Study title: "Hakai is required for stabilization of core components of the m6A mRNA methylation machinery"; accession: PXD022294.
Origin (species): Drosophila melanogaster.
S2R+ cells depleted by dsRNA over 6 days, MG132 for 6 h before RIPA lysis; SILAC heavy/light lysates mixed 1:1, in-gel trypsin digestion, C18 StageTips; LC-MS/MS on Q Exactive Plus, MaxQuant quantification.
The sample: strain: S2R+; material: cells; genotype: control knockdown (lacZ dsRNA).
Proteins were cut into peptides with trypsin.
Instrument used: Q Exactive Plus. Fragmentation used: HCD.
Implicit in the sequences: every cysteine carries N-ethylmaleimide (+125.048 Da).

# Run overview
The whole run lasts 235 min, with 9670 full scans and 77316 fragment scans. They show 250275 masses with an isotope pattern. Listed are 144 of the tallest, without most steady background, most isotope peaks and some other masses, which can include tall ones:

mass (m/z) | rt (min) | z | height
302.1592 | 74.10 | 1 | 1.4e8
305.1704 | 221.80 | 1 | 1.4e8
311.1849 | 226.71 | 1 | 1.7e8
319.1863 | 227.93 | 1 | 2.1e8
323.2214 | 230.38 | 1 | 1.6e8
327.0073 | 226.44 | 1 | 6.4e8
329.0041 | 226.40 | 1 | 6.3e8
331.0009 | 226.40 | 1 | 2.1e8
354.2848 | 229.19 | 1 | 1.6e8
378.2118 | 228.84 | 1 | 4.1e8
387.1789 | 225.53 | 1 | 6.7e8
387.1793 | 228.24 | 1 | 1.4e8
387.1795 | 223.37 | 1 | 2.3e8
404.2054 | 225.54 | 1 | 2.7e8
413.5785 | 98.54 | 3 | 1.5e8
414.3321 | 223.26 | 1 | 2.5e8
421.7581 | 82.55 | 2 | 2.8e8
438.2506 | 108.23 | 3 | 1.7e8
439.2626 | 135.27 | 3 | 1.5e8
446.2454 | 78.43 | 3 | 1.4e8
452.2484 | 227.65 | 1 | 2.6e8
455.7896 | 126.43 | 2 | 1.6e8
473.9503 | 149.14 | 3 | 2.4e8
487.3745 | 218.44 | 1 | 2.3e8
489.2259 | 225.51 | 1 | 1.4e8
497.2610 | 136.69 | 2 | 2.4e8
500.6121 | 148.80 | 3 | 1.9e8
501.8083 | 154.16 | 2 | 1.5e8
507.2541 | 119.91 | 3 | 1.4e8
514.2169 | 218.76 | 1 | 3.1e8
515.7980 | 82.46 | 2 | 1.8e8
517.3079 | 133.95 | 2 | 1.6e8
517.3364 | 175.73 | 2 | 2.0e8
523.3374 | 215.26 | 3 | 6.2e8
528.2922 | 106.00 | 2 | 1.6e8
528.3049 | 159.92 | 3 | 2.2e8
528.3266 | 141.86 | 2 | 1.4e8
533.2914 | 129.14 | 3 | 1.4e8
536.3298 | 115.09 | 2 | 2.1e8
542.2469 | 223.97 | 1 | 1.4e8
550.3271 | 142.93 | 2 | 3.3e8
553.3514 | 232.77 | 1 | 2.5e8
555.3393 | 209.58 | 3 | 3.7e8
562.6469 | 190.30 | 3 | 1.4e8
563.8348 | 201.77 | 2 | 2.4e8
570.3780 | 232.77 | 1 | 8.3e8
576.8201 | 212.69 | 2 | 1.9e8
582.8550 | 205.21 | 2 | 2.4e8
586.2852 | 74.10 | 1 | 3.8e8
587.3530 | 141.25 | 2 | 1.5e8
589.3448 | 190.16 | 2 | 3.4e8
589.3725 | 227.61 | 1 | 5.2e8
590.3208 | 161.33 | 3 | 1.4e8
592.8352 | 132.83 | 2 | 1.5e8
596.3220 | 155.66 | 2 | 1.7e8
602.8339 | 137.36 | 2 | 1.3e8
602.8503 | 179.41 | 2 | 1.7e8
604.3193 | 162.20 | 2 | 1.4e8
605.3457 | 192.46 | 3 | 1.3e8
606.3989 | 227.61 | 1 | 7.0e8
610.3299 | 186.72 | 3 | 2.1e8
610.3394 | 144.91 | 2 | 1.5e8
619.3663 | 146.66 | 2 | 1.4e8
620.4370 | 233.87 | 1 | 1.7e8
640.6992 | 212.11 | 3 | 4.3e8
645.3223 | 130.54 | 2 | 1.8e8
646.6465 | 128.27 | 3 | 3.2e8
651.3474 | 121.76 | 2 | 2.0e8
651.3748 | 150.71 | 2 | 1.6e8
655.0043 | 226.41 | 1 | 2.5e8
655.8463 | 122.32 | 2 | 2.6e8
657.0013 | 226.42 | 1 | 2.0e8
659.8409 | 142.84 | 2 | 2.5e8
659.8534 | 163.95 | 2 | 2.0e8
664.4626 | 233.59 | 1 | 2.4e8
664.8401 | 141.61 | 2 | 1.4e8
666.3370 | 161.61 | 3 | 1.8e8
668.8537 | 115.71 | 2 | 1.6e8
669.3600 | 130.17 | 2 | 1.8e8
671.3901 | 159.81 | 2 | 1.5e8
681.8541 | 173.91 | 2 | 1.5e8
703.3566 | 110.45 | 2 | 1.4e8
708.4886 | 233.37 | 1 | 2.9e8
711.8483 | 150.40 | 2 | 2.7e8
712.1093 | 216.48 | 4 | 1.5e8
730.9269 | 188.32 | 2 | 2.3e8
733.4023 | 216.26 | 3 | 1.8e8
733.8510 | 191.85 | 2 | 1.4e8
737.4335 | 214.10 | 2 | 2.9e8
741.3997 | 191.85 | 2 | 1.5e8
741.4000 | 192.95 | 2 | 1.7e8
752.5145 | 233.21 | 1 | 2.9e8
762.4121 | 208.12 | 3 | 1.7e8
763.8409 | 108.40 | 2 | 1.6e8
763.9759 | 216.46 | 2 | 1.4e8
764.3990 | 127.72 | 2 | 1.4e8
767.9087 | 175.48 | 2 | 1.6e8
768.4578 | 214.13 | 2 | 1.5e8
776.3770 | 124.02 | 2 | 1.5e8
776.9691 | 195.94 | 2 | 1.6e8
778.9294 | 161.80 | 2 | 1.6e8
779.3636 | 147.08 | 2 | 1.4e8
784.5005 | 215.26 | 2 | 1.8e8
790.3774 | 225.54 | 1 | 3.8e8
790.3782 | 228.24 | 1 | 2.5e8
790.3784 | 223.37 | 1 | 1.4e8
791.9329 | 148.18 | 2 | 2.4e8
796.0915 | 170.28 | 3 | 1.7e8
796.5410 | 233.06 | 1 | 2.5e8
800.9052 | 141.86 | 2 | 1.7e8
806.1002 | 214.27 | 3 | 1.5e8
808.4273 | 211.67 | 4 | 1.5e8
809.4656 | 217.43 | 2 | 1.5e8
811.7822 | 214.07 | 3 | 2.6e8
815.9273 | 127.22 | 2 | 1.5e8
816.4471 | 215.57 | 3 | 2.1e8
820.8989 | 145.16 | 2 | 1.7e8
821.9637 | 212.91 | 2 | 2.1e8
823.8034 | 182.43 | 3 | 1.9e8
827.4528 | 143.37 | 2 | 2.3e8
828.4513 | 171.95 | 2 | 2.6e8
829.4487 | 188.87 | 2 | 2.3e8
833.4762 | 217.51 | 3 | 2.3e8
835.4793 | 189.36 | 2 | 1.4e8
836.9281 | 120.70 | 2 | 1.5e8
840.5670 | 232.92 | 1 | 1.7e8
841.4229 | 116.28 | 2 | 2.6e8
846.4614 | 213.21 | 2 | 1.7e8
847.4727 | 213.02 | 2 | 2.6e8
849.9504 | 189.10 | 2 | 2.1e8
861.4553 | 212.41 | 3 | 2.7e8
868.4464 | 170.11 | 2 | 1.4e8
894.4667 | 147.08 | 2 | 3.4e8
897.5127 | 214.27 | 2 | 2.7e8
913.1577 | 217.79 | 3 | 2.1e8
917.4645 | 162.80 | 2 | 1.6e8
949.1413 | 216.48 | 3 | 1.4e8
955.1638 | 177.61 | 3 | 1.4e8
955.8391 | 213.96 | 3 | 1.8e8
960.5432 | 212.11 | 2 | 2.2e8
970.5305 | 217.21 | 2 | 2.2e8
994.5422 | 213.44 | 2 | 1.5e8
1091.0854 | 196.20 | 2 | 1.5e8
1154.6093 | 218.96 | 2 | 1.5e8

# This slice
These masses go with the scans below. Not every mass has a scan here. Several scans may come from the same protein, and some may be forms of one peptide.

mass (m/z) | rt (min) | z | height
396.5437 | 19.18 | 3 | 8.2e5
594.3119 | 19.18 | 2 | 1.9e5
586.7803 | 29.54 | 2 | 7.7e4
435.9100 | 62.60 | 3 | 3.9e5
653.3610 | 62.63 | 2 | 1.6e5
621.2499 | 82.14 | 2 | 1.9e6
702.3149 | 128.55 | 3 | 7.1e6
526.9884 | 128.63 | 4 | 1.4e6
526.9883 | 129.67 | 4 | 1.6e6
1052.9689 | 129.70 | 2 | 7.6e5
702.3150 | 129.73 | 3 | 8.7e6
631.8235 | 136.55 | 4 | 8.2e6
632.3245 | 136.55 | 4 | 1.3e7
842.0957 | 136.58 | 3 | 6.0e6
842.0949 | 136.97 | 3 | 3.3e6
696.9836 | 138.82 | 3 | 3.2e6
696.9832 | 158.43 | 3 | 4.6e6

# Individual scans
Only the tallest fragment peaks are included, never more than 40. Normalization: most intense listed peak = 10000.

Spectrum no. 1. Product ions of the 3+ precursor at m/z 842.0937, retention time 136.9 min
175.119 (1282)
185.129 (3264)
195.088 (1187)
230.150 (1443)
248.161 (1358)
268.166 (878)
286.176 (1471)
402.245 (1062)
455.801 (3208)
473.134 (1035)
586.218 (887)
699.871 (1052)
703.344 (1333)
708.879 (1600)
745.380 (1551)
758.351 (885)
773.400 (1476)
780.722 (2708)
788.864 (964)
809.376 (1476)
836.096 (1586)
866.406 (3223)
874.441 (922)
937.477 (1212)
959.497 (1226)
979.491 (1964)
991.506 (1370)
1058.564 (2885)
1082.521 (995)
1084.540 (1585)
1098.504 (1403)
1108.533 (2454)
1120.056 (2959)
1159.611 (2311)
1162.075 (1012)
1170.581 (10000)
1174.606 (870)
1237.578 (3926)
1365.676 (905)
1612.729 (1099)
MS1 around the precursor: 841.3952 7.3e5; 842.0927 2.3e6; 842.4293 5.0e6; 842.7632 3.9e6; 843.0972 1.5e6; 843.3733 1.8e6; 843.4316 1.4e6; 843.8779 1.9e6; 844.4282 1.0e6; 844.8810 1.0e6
Identified fragments: {"b2+": 185.129, "y2-H2O+": 230.150, "y2+": 248.161, "b3-H2O+": 268.166, "b3+": 286.176, "b13-H2O++": 699.871, "y5+": 703.344, "b13++": 708.879, "b14++": 773.400, "y19+++": 780.722, "prec-H2O+++": 836.096, "y6+": 866.406, "b9+": 959.497, "y7+": 979.491, "y15++": 991.506, "b10+": 1058.564, "b18++": 1082.521, "y17++": 1084.540, "y8+": 1108.533, "y18++": 1120.056, "b11+": 1159.611, "y19-NH3++": 1162.075, "y19++": 1170.581, "y9+": 1237.578, "y10+": 1365.676}
Peptide call: AITAADRPYVTKEELYCNLTK
Estimated confidence: firm

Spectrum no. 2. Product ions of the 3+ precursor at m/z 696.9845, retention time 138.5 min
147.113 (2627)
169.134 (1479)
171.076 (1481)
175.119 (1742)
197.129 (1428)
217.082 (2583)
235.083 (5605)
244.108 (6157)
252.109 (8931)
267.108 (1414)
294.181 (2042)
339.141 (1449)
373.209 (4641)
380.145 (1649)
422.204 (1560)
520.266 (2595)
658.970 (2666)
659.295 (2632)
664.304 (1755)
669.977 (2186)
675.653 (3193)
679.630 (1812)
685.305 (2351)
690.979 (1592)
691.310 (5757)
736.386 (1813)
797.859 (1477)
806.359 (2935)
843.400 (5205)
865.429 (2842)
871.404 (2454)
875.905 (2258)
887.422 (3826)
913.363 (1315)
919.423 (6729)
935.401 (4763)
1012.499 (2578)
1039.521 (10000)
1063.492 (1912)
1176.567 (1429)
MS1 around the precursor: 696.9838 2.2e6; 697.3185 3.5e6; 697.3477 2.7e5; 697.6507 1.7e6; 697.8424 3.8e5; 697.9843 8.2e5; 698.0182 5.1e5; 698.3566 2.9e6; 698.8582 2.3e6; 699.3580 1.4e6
Identified fragments: {"y1+": 147.113, "SE internal": 217.082, "b2-NH3+": 235.083, "b2+": 252.109, "y2+": 294.181, "b3+": 339.141, "y17+++": 658.970, "y5+": 659.295, "prec-CH4SO+++": 675.653, "prec-H2O+++": 690.979, "prec-NH3+++": 691.310, "y13++": 797.859, "y6+": 806.359, "y7-CH4SO+": 871.404, "y15++": 875.905, "y16-CH4SO++": 887.422, "b9+": 913.363, "y16++": 919.423, "y7+": 935.401, "y8+": 1063.492}
Peptide call: NHSGVSEDSLKEFSMM[+15.9949]FK
Estimated confidence: tentative
Other possibilities: NHSGVSEDSLKEFSM[+15.9949]MFK (tentative)

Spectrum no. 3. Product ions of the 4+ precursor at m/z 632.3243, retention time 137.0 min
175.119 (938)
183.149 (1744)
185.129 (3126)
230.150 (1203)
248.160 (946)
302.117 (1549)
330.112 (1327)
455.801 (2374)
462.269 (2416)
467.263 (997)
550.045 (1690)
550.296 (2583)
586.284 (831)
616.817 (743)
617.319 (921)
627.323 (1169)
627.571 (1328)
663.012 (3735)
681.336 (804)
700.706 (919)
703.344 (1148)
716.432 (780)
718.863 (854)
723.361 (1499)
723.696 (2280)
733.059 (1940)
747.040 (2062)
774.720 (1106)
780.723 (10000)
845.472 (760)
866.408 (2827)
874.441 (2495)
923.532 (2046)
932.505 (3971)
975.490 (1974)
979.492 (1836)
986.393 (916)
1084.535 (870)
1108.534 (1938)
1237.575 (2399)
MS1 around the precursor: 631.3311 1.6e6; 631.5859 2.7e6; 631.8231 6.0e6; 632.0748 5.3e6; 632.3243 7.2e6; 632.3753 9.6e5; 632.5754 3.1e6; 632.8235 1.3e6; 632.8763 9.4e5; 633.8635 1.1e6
Identified fragments: {"b2+": 185.129, "y2-H2O+": 230.150, "y2+": 248.160, "prec-H2O++++": 627.323, "prec-NH3++++": 627.571, "y5+": 703.344, "y17+++": 723.361, "y17+++ 13C": 723.696, "y18+++": 747.040, "y19+++": 780.723, "y6+": 866.408, "y7+": 979.492, "y17++": 1084.535, "y8+": 1108.534, "y9+": 1237.575}
Peptide call: AITAADRPYVTKEELYCNLTK isolated at M+2
Estimated confidence: good

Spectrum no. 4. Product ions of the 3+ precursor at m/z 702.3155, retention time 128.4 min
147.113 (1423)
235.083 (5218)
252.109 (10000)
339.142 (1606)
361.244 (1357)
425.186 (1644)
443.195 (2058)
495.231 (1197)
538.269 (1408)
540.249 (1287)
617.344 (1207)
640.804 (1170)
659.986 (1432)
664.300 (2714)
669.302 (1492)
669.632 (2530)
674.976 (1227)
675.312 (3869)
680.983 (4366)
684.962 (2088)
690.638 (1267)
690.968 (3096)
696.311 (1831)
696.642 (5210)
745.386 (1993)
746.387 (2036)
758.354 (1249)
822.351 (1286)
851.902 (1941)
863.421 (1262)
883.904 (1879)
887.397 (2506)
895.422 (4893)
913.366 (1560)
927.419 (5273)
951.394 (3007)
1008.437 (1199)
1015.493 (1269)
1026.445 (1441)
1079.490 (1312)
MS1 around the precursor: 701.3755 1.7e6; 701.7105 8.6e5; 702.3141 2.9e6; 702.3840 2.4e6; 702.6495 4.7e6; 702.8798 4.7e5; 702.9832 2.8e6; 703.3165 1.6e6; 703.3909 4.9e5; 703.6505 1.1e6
Identified fragments: {"y1+": 147.113, "b2-NH3+": 235.083, "b2+": 252.109, "b3+": 339.142, "b5+": 495.231, "y8++": 540.249, "y17+++": 664.300, "prec-CH4SO+++": 680.983, "prec-H2O+++": 696.311, "prec-NH3+++": 696.642, "y6-CH4SO+": 758.354, "y6+": 822.351, "y15-CH4SO++": 851.902, "y15++": 883.904, "y7-CH4SO+": 887.397, "y16-CH4SO++": 895.422, "b9+": 913.366, "y16++": 927.419, "y7+": 951.394, "b10-H2O+": 1008.437, "y8-CH4SO+": 1015.493, "b10+": 1026.445, "y8+": 1079.490}
Peptide call: NHSGVSEDSLKEFSM[+15.9949]M[+15.9949]FK
Estimated confidence: good

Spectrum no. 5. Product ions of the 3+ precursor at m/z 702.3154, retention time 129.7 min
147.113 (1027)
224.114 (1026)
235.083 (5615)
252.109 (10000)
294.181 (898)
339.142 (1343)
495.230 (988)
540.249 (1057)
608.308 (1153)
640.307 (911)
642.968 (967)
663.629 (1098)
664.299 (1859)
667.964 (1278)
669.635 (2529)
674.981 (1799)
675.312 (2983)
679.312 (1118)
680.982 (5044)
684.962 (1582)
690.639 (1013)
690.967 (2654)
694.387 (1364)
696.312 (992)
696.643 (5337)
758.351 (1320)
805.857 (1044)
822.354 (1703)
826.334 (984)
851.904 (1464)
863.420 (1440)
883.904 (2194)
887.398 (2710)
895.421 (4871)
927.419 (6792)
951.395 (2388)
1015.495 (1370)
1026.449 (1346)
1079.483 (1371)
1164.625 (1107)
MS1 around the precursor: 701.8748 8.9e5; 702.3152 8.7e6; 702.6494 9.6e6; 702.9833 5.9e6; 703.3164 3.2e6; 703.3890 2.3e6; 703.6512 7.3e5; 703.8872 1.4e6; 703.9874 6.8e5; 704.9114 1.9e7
Same precursor as scan 4. Shared peaks include scan 4's y1+, y6+, y7+, y8+, y8++, y15++, y16++ and y17+++.
Identified fragments: {"y1+": 147.113, "a2+": 224.114, "b2-NH3+": 235.083, "b2+": 252.109, "y2+": 294.181, "b3+": 339.142, "b5+": 495.230, "y8++": 540.249, "y10-CH4SO++": 608.308, "y10++": 640.307, "y17+++": 664.299, "prec-CH4SO+++": 680.982, "prec-H2O+++": 696.312, "prec-NH3+++": 696.643, "y6-CH4SO+": 758.351, "y13++": 805.857, "y6+": 822.354, "b8+": 826.334, "y15-CH4SO++": 851.904, "y15++": 883.904, "y7-CH4SO+": 887.398, "y16-CH4SO++": 895.421, "y16++": 927.419, "y7+": 951.395, "y8-CH4SO+": 1015.495, "b10+": 1026.449, "y8+": 1079.483}
Peptide call: NHSGVSEDSLKEFSM[+15.9949]M[+15.9949]FK
Estimated confidence: firm

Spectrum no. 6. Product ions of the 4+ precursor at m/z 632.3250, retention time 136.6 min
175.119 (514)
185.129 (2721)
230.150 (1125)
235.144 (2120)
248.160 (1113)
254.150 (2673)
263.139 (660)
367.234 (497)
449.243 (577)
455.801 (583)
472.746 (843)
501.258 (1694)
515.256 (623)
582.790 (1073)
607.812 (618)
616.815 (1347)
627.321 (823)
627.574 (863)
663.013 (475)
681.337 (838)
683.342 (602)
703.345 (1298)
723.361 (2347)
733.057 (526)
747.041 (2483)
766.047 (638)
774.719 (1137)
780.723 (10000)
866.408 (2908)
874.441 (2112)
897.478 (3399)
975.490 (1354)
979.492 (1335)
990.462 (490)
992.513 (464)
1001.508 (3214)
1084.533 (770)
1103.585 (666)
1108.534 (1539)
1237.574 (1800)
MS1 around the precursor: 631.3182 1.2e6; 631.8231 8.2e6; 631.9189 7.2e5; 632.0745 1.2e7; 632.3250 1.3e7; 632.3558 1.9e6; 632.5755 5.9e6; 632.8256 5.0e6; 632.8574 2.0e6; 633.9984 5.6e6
Identified fragments: {"b2+": 185.129, "y2-H2O+": 230.150, "YV-CO internal": 235.144, "y2+": 248.160, "YV internal": 263.139, "prec-H2O++++": 627.321, "prec-NH3++++": 627.574, "y10++": 683.342, "y5+": 703.345, "y17+++": 723.361, "y18+++": 747.041, "y19+++": 780.723, "y6+": 866.408, "y7+": 979.492, "y17++": 1084.533, "y8+": 1108.534, "y9+": 1237.574}
Peptide call: AITAADRPYVTKEELYCNLTK isolated at M+2
Estimated confidence: firm

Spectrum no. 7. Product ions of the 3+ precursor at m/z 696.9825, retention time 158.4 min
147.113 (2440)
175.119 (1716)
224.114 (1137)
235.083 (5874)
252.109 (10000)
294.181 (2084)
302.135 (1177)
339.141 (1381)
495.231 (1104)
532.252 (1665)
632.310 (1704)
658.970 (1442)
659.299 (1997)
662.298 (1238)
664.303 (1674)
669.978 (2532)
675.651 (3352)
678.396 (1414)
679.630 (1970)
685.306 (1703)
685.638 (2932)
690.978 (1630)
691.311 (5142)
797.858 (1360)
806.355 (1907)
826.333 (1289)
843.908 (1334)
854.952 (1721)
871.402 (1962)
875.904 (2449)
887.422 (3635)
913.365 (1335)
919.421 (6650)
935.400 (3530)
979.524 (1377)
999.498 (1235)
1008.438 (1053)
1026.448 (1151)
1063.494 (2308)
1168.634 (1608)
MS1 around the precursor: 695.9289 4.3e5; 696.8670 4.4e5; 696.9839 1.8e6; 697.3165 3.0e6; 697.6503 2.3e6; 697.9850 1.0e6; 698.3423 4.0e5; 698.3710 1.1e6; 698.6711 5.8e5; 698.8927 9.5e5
Relative to scan 5, the neutral mass is about 16.00 Da lighter. Recurring here: scan 5's b2+, b3+, b5+, b8+, b10+, y1+ and y2+. Moved by the same mass, divided by the ion's charge: scan 5's y6+ to 806.355, y7+ to 935.400, y8+ to 1063.494, y8++ to 532.252, y10++ to 632.310.
Identified fragments: {"y1+": 147.113, "a2+": 224.114, "b2-NH3+": 235.083, "b2+": 252.109, "y2+": 294.181, "b3+": 339.141, "b5+": 495.231, "y8++": 532.252, "y10++": 632.310, "y17+++": 658.970, "y17+++ 13C": 659.299, "prec-CH4SO+++": 675.651, "prec-H2O+++": 690.978, "prec-NH3+++": 691.311, "y13++": 797.858, "y6+": 806.355, "b8+": 826.333, "y15-CH4SO++": 843.908, "y7-CH4SO+": 871.402, "y15++": 875.904, "y16-CH4SO++": 887.422, "b9+": 913.365, "y16++": 919.421, "y7+": 935.400, "y8-CH4SO+": 999.498, "b10-H2O+": 1008.438, "b10+": 1026.448, "y8+": 1063.494}
Peptide call: NHSGVSEDSLKEFSMM[+15.9949]FK
Estimated confidence: tentative
Other possibilities: NHSGVSEDSLKEFSM[+15.9949]MFK (tentative)

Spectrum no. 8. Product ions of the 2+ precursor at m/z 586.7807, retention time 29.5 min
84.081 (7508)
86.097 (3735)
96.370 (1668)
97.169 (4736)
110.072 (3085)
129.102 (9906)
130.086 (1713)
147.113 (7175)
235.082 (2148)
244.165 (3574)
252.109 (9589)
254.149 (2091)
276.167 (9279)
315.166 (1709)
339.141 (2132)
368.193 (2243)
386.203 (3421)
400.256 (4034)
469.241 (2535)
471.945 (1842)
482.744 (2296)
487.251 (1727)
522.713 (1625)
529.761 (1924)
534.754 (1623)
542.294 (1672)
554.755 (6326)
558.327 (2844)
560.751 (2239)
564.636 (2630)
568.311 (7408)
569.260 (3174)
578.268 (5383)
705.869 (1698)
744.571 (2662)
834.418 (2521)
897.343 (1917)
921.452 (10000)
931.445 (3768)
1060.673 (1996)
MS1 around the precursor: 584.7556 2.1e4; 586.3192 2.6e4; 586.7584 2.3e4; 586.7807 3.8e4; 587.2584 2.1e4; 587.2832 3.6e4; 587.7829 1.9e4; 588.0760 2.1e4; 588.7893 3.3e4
Relative to scan 5, this peptide measures about 932.38 Da lighter. The peaks in common include that scan's b2+, b3+ and y1+.
Identified fragments: {"immonium K-NH3": 84.081, "immonium L/I": 86.097, "immonium H": 110.072, "y1-H2O+": 129.102, "y1-NH3+": 130.086, "y1+": 147.113, "b2-NH3+": 235.082, "b2+": 252.109, "b3+": 339.141, "y10++": 529.761, "prec-NH3++": 578.268, "y8+": 834.418, "y9+": 921.452}
Peptide call: NHSGVSEDSLK
Estimated confidence: good

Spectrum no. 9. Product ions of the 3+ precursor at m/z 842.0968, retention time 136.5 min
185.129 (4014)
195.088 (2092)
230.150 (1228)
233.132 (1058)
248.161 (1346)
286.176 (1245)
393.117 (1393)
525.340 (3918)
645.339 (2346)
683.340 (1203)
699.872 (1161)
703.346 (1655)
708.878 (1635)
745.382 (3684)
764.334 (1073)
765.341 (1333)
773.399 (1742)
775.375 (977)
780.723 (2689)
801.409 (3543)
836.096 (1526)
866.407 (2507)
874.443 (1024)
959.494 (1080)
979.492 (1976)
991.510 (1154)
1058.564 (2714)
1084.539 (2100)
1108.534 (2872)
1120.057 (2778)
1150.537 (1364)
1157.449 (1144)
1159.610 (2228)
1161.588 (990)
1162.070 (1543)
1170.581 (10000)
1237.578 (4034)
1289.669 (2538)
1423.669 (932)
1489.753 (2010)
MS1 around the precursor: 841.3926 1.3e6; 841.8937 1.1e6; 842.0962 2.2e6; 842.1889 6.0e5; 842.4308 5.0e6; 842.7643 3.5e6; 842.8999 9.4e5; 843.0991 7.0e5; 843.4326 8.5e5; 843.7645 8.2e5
The same precursor as scan 1 and at about the same time. Recurring here: scan 1's y7+, y8+, y9+, y15++, y17++, y18++, y19++ and y19+++.
Identified fragments: {"b2+": 185.129, "y2-H2O+": 230.150, "y2+": 248.161, "b3+": 286.176, "y10++": 683.340, "b13-H2O++": 699.872, "y5+": 703.346, "b13++": 708.878, "b14++": 773.399, "y19+++": 780.723, "prec-H2O+++": 836.096, "y6+": 866.407, "b9+": 959.494, "y7+": 979.492, "y15++": 991.510, "b10+": 1058.564, "y17++": 1084.539, "y8+": 1108.534, "y18++": 1120.057, "b11+": 1159.610, "y19-NH3++": 1162.070, "y19++": 1170.581, "y9+": 1237.578}
Peptide call: AITAADRPYVTKEELYCNLTK
Estimated confidence: firm

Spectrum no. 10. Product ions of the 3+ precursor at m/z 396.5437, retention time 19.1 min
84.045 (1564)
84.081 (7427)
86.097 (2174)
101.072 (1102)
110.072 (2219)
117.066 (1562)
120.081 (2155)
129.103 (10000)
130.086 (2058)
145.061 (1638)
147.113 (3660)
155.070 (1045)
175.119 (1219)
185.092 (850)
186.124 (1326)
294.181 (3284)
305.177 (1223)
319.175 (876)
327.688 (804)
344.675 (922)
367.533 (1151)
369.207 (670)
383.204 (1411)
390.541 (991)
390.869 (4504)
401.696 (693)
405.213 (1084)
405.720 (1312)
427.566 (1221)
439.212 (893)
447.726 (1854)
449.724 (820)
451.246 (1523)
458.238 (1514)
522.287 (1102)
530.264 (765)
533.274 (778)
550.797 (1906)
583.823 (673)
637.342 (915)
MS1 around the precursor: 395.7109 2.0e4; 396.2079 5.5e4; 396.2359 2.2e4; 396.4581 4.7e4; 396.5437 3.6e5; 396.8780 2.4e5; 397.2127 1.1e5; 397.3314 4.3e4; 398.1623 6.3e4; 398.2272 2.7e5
Identified fragments: {"immonium E-H2O": 84.045, "immonium K-NH3": 84.081, "immonium L/I": 86.097, "immonium Q": 101.072, "immonium H": 110.072, "a2+": 117.066, "immonium F": 120.081, "y1-H2O+": 129.103, "y1-NH3+": 130.086, "b2+": 145.061, "y1+": 147.113, "GK internal": 186.124, "y2+": 294.181, "b6++": 319.175, "y5++": 344.675, "y9+++": 367.533, "b7++": 383.204, "prec-H2O+++": 390.541, "prec-NH3+++": 390.869, "y6++": 401.696, "y3-H2O+": 405.213, "b8-NH3++": 439.212, "b8++": 447.726, "y7-NH3++": 449.724, "y7++": 458.238, "y8++": 522.287, "y4-H2O+": 533.274, "y9++": 550.797, "b6+": 637.342}
Peptide call: SGKLNHQEFK
Estimated confidence: firm

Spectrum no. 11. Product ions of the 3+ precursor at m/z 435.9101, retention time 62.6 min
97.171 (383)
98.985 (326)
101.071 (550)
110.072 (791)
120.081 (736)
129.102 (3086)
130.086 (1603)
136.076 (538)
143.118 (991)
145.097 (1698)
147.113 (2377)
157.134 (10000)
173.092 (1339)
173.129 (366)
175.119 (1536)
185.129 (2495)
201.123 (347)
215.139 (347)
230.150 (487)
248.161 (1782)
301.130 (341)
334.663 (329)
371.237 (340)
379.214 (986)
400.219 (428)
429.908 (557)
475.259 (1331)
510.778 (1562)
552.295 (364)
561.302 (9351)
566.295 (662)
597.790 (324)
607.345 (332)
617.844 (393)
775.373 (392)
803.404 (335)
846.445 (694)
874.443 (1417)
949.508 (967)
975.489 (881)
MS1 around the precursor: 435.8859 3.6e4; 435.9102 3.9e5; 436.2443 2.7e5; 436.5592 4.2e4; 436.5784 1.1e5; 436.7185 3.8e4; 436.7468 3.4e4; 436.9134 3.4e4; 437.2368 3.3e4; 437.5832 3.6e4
Relative to scan 1, the neutral mass is about 1218.55 Da lighter. Shared peaks include scan 1's b2+ and y2+. Shifted by that mass, divided by the ion's charge: scan 1's y17++ to 475.259 (y8++ here), y18++ to 510.778 (y9++ here), y19++ to 561.302 (y10++ here).
Identified fragments: {"y1-H2O+": 129.102, "y1-NH3+": 130.086, "immonium Y": 136.076, "TA-CO internal": 145.097, "y1+": 147.113, "a2+": 157.134, "TA internal": 173.092, "VT-CO internal": 173.129, "b2+": 185.129, "VT internal": 201.123, "IT internal": 215.139, "y2-H2O+": 230.150, "y2+": 248.161, "prec-H2O+++": 429.908, "y8++": 475.259, "y9++": 510.778, "y10-H2O++": 552.295, "y10++": 561.302, "y5+": 607.345, "y11++": 617.844, "y8+": 949.508}
Peptide call: AITAADRPYVTK
Estimated confidence: firm

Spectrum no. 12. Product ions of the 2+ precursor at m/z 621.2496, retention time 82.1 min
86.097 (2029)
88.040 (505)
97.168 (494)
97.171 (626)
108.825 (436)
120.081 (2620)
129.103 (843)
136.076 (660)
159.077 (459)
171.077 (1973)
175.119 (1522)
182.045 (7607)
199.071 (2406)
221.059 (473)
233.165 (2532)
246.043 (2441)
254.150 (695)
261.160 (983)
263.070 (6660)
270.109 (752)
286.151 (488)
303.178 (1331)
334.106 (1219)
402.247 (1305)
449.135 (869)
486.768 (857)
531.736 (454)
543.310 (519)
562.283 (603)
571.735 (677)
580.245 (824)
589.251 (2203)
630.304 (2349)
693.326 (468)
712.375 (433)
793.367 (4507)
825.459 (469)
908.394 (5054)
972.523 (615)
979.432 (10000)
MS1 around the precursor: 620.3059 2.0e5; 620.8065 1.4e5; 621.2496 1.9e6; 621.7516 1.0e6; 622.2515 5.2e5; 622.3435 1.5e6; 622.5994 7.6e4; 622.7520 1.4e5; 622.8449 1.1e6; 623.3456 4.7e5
Identified fragments: {"a1+": 88.040, "immonium Y": 136.076, "y1+": 175.119, "b2-CH4SO+": 199.071, "b2+": 263.070, "b3-CH4SO+": 270.109, "y2-NH3+": 286.151, "y2+": 303.178, "b3+": 334.106, "y3+": 402.247, "b4+": 449.135, "prec-CH4SO++": 589.251, "y4+": 630.304, "y5+": 793.367, "y6+": 908.394, "y7+": 979.432}
Peptide call: DM[+15.9949]ADYCVQR
Estimated confidence: firm

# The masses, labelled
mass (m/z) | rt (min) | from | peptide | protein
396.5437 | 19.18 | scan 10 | SGKLNHQEFK | alpha-Spec
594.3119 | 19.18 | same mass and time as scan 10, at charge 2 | SGKLNHQEFK | alpha-Spec
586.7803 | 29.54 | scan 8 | NHSGVSEDSLK | alpha-Spec
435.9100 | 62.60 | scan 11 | AITAADRPYVTK | alpha-Spec
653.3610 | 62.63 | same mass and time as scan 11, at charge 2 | AITAADRPYVTK | alpha-Spec
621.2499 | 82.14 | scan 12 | DM[+15.9949]ADYCVQR | alpha-Spec
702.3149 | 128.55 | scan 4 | NHSGVSEDSLKEFSM[+15.9949]M[+15.9949]FK | alpha-Spec
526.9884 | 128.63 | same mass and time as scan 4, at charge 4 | NHSGVSEDSLKEFSM[+15.9949]M[+15.9949]FK | alpha-Spec
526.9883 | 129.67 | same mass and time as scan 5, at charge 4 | NHSGVSEDSLKEFSM[+15.9949]M[+15.9949]FK | alpha-Spec
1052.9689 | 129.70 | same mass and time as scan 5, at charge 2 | NHSGVSEDSLKEFSM[+15.9949]M[+15.9949]FK | alpha-Spec
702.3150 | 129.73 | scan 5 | NHSGVSEDSLKEFSM[+15.9949]M[+15.9949]FK | alpha-Spec
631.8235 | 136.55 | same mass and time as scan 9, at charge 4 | AITAADRPYVTKEELYCNLTK | alpha-Spec
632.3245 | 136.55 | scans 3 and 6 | AITAADRPYVTKEELYCNLTK isolated at M+2 | alpha-Spec
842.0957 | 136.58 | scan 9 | AITAADRPYVTKEELYCNLTK | alpha-Spec
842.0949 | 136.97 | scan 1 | AITAADRPYVTKEELYCNLTK | alpha-Spec
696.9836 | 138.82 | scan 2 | NHSGVSEDSLKEFSMM[+15.9949]FK (site uncertain) | alpha-Spec
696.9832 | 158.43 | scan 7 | NHSGVSEDSLKEFSMM[+15.9949]FK (site uncertain) | alpha-Spec

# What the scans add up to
- Scans 1, 2, 3, 4, 5, 6, 7, 8, 9, 10, 11 and 12: 6 peptides of Spectrin alpha chain (alpha-Spec, P13395). These scans cover residues 2258-2275, 2282-2291 and 2357-2386 of its 2415 residues.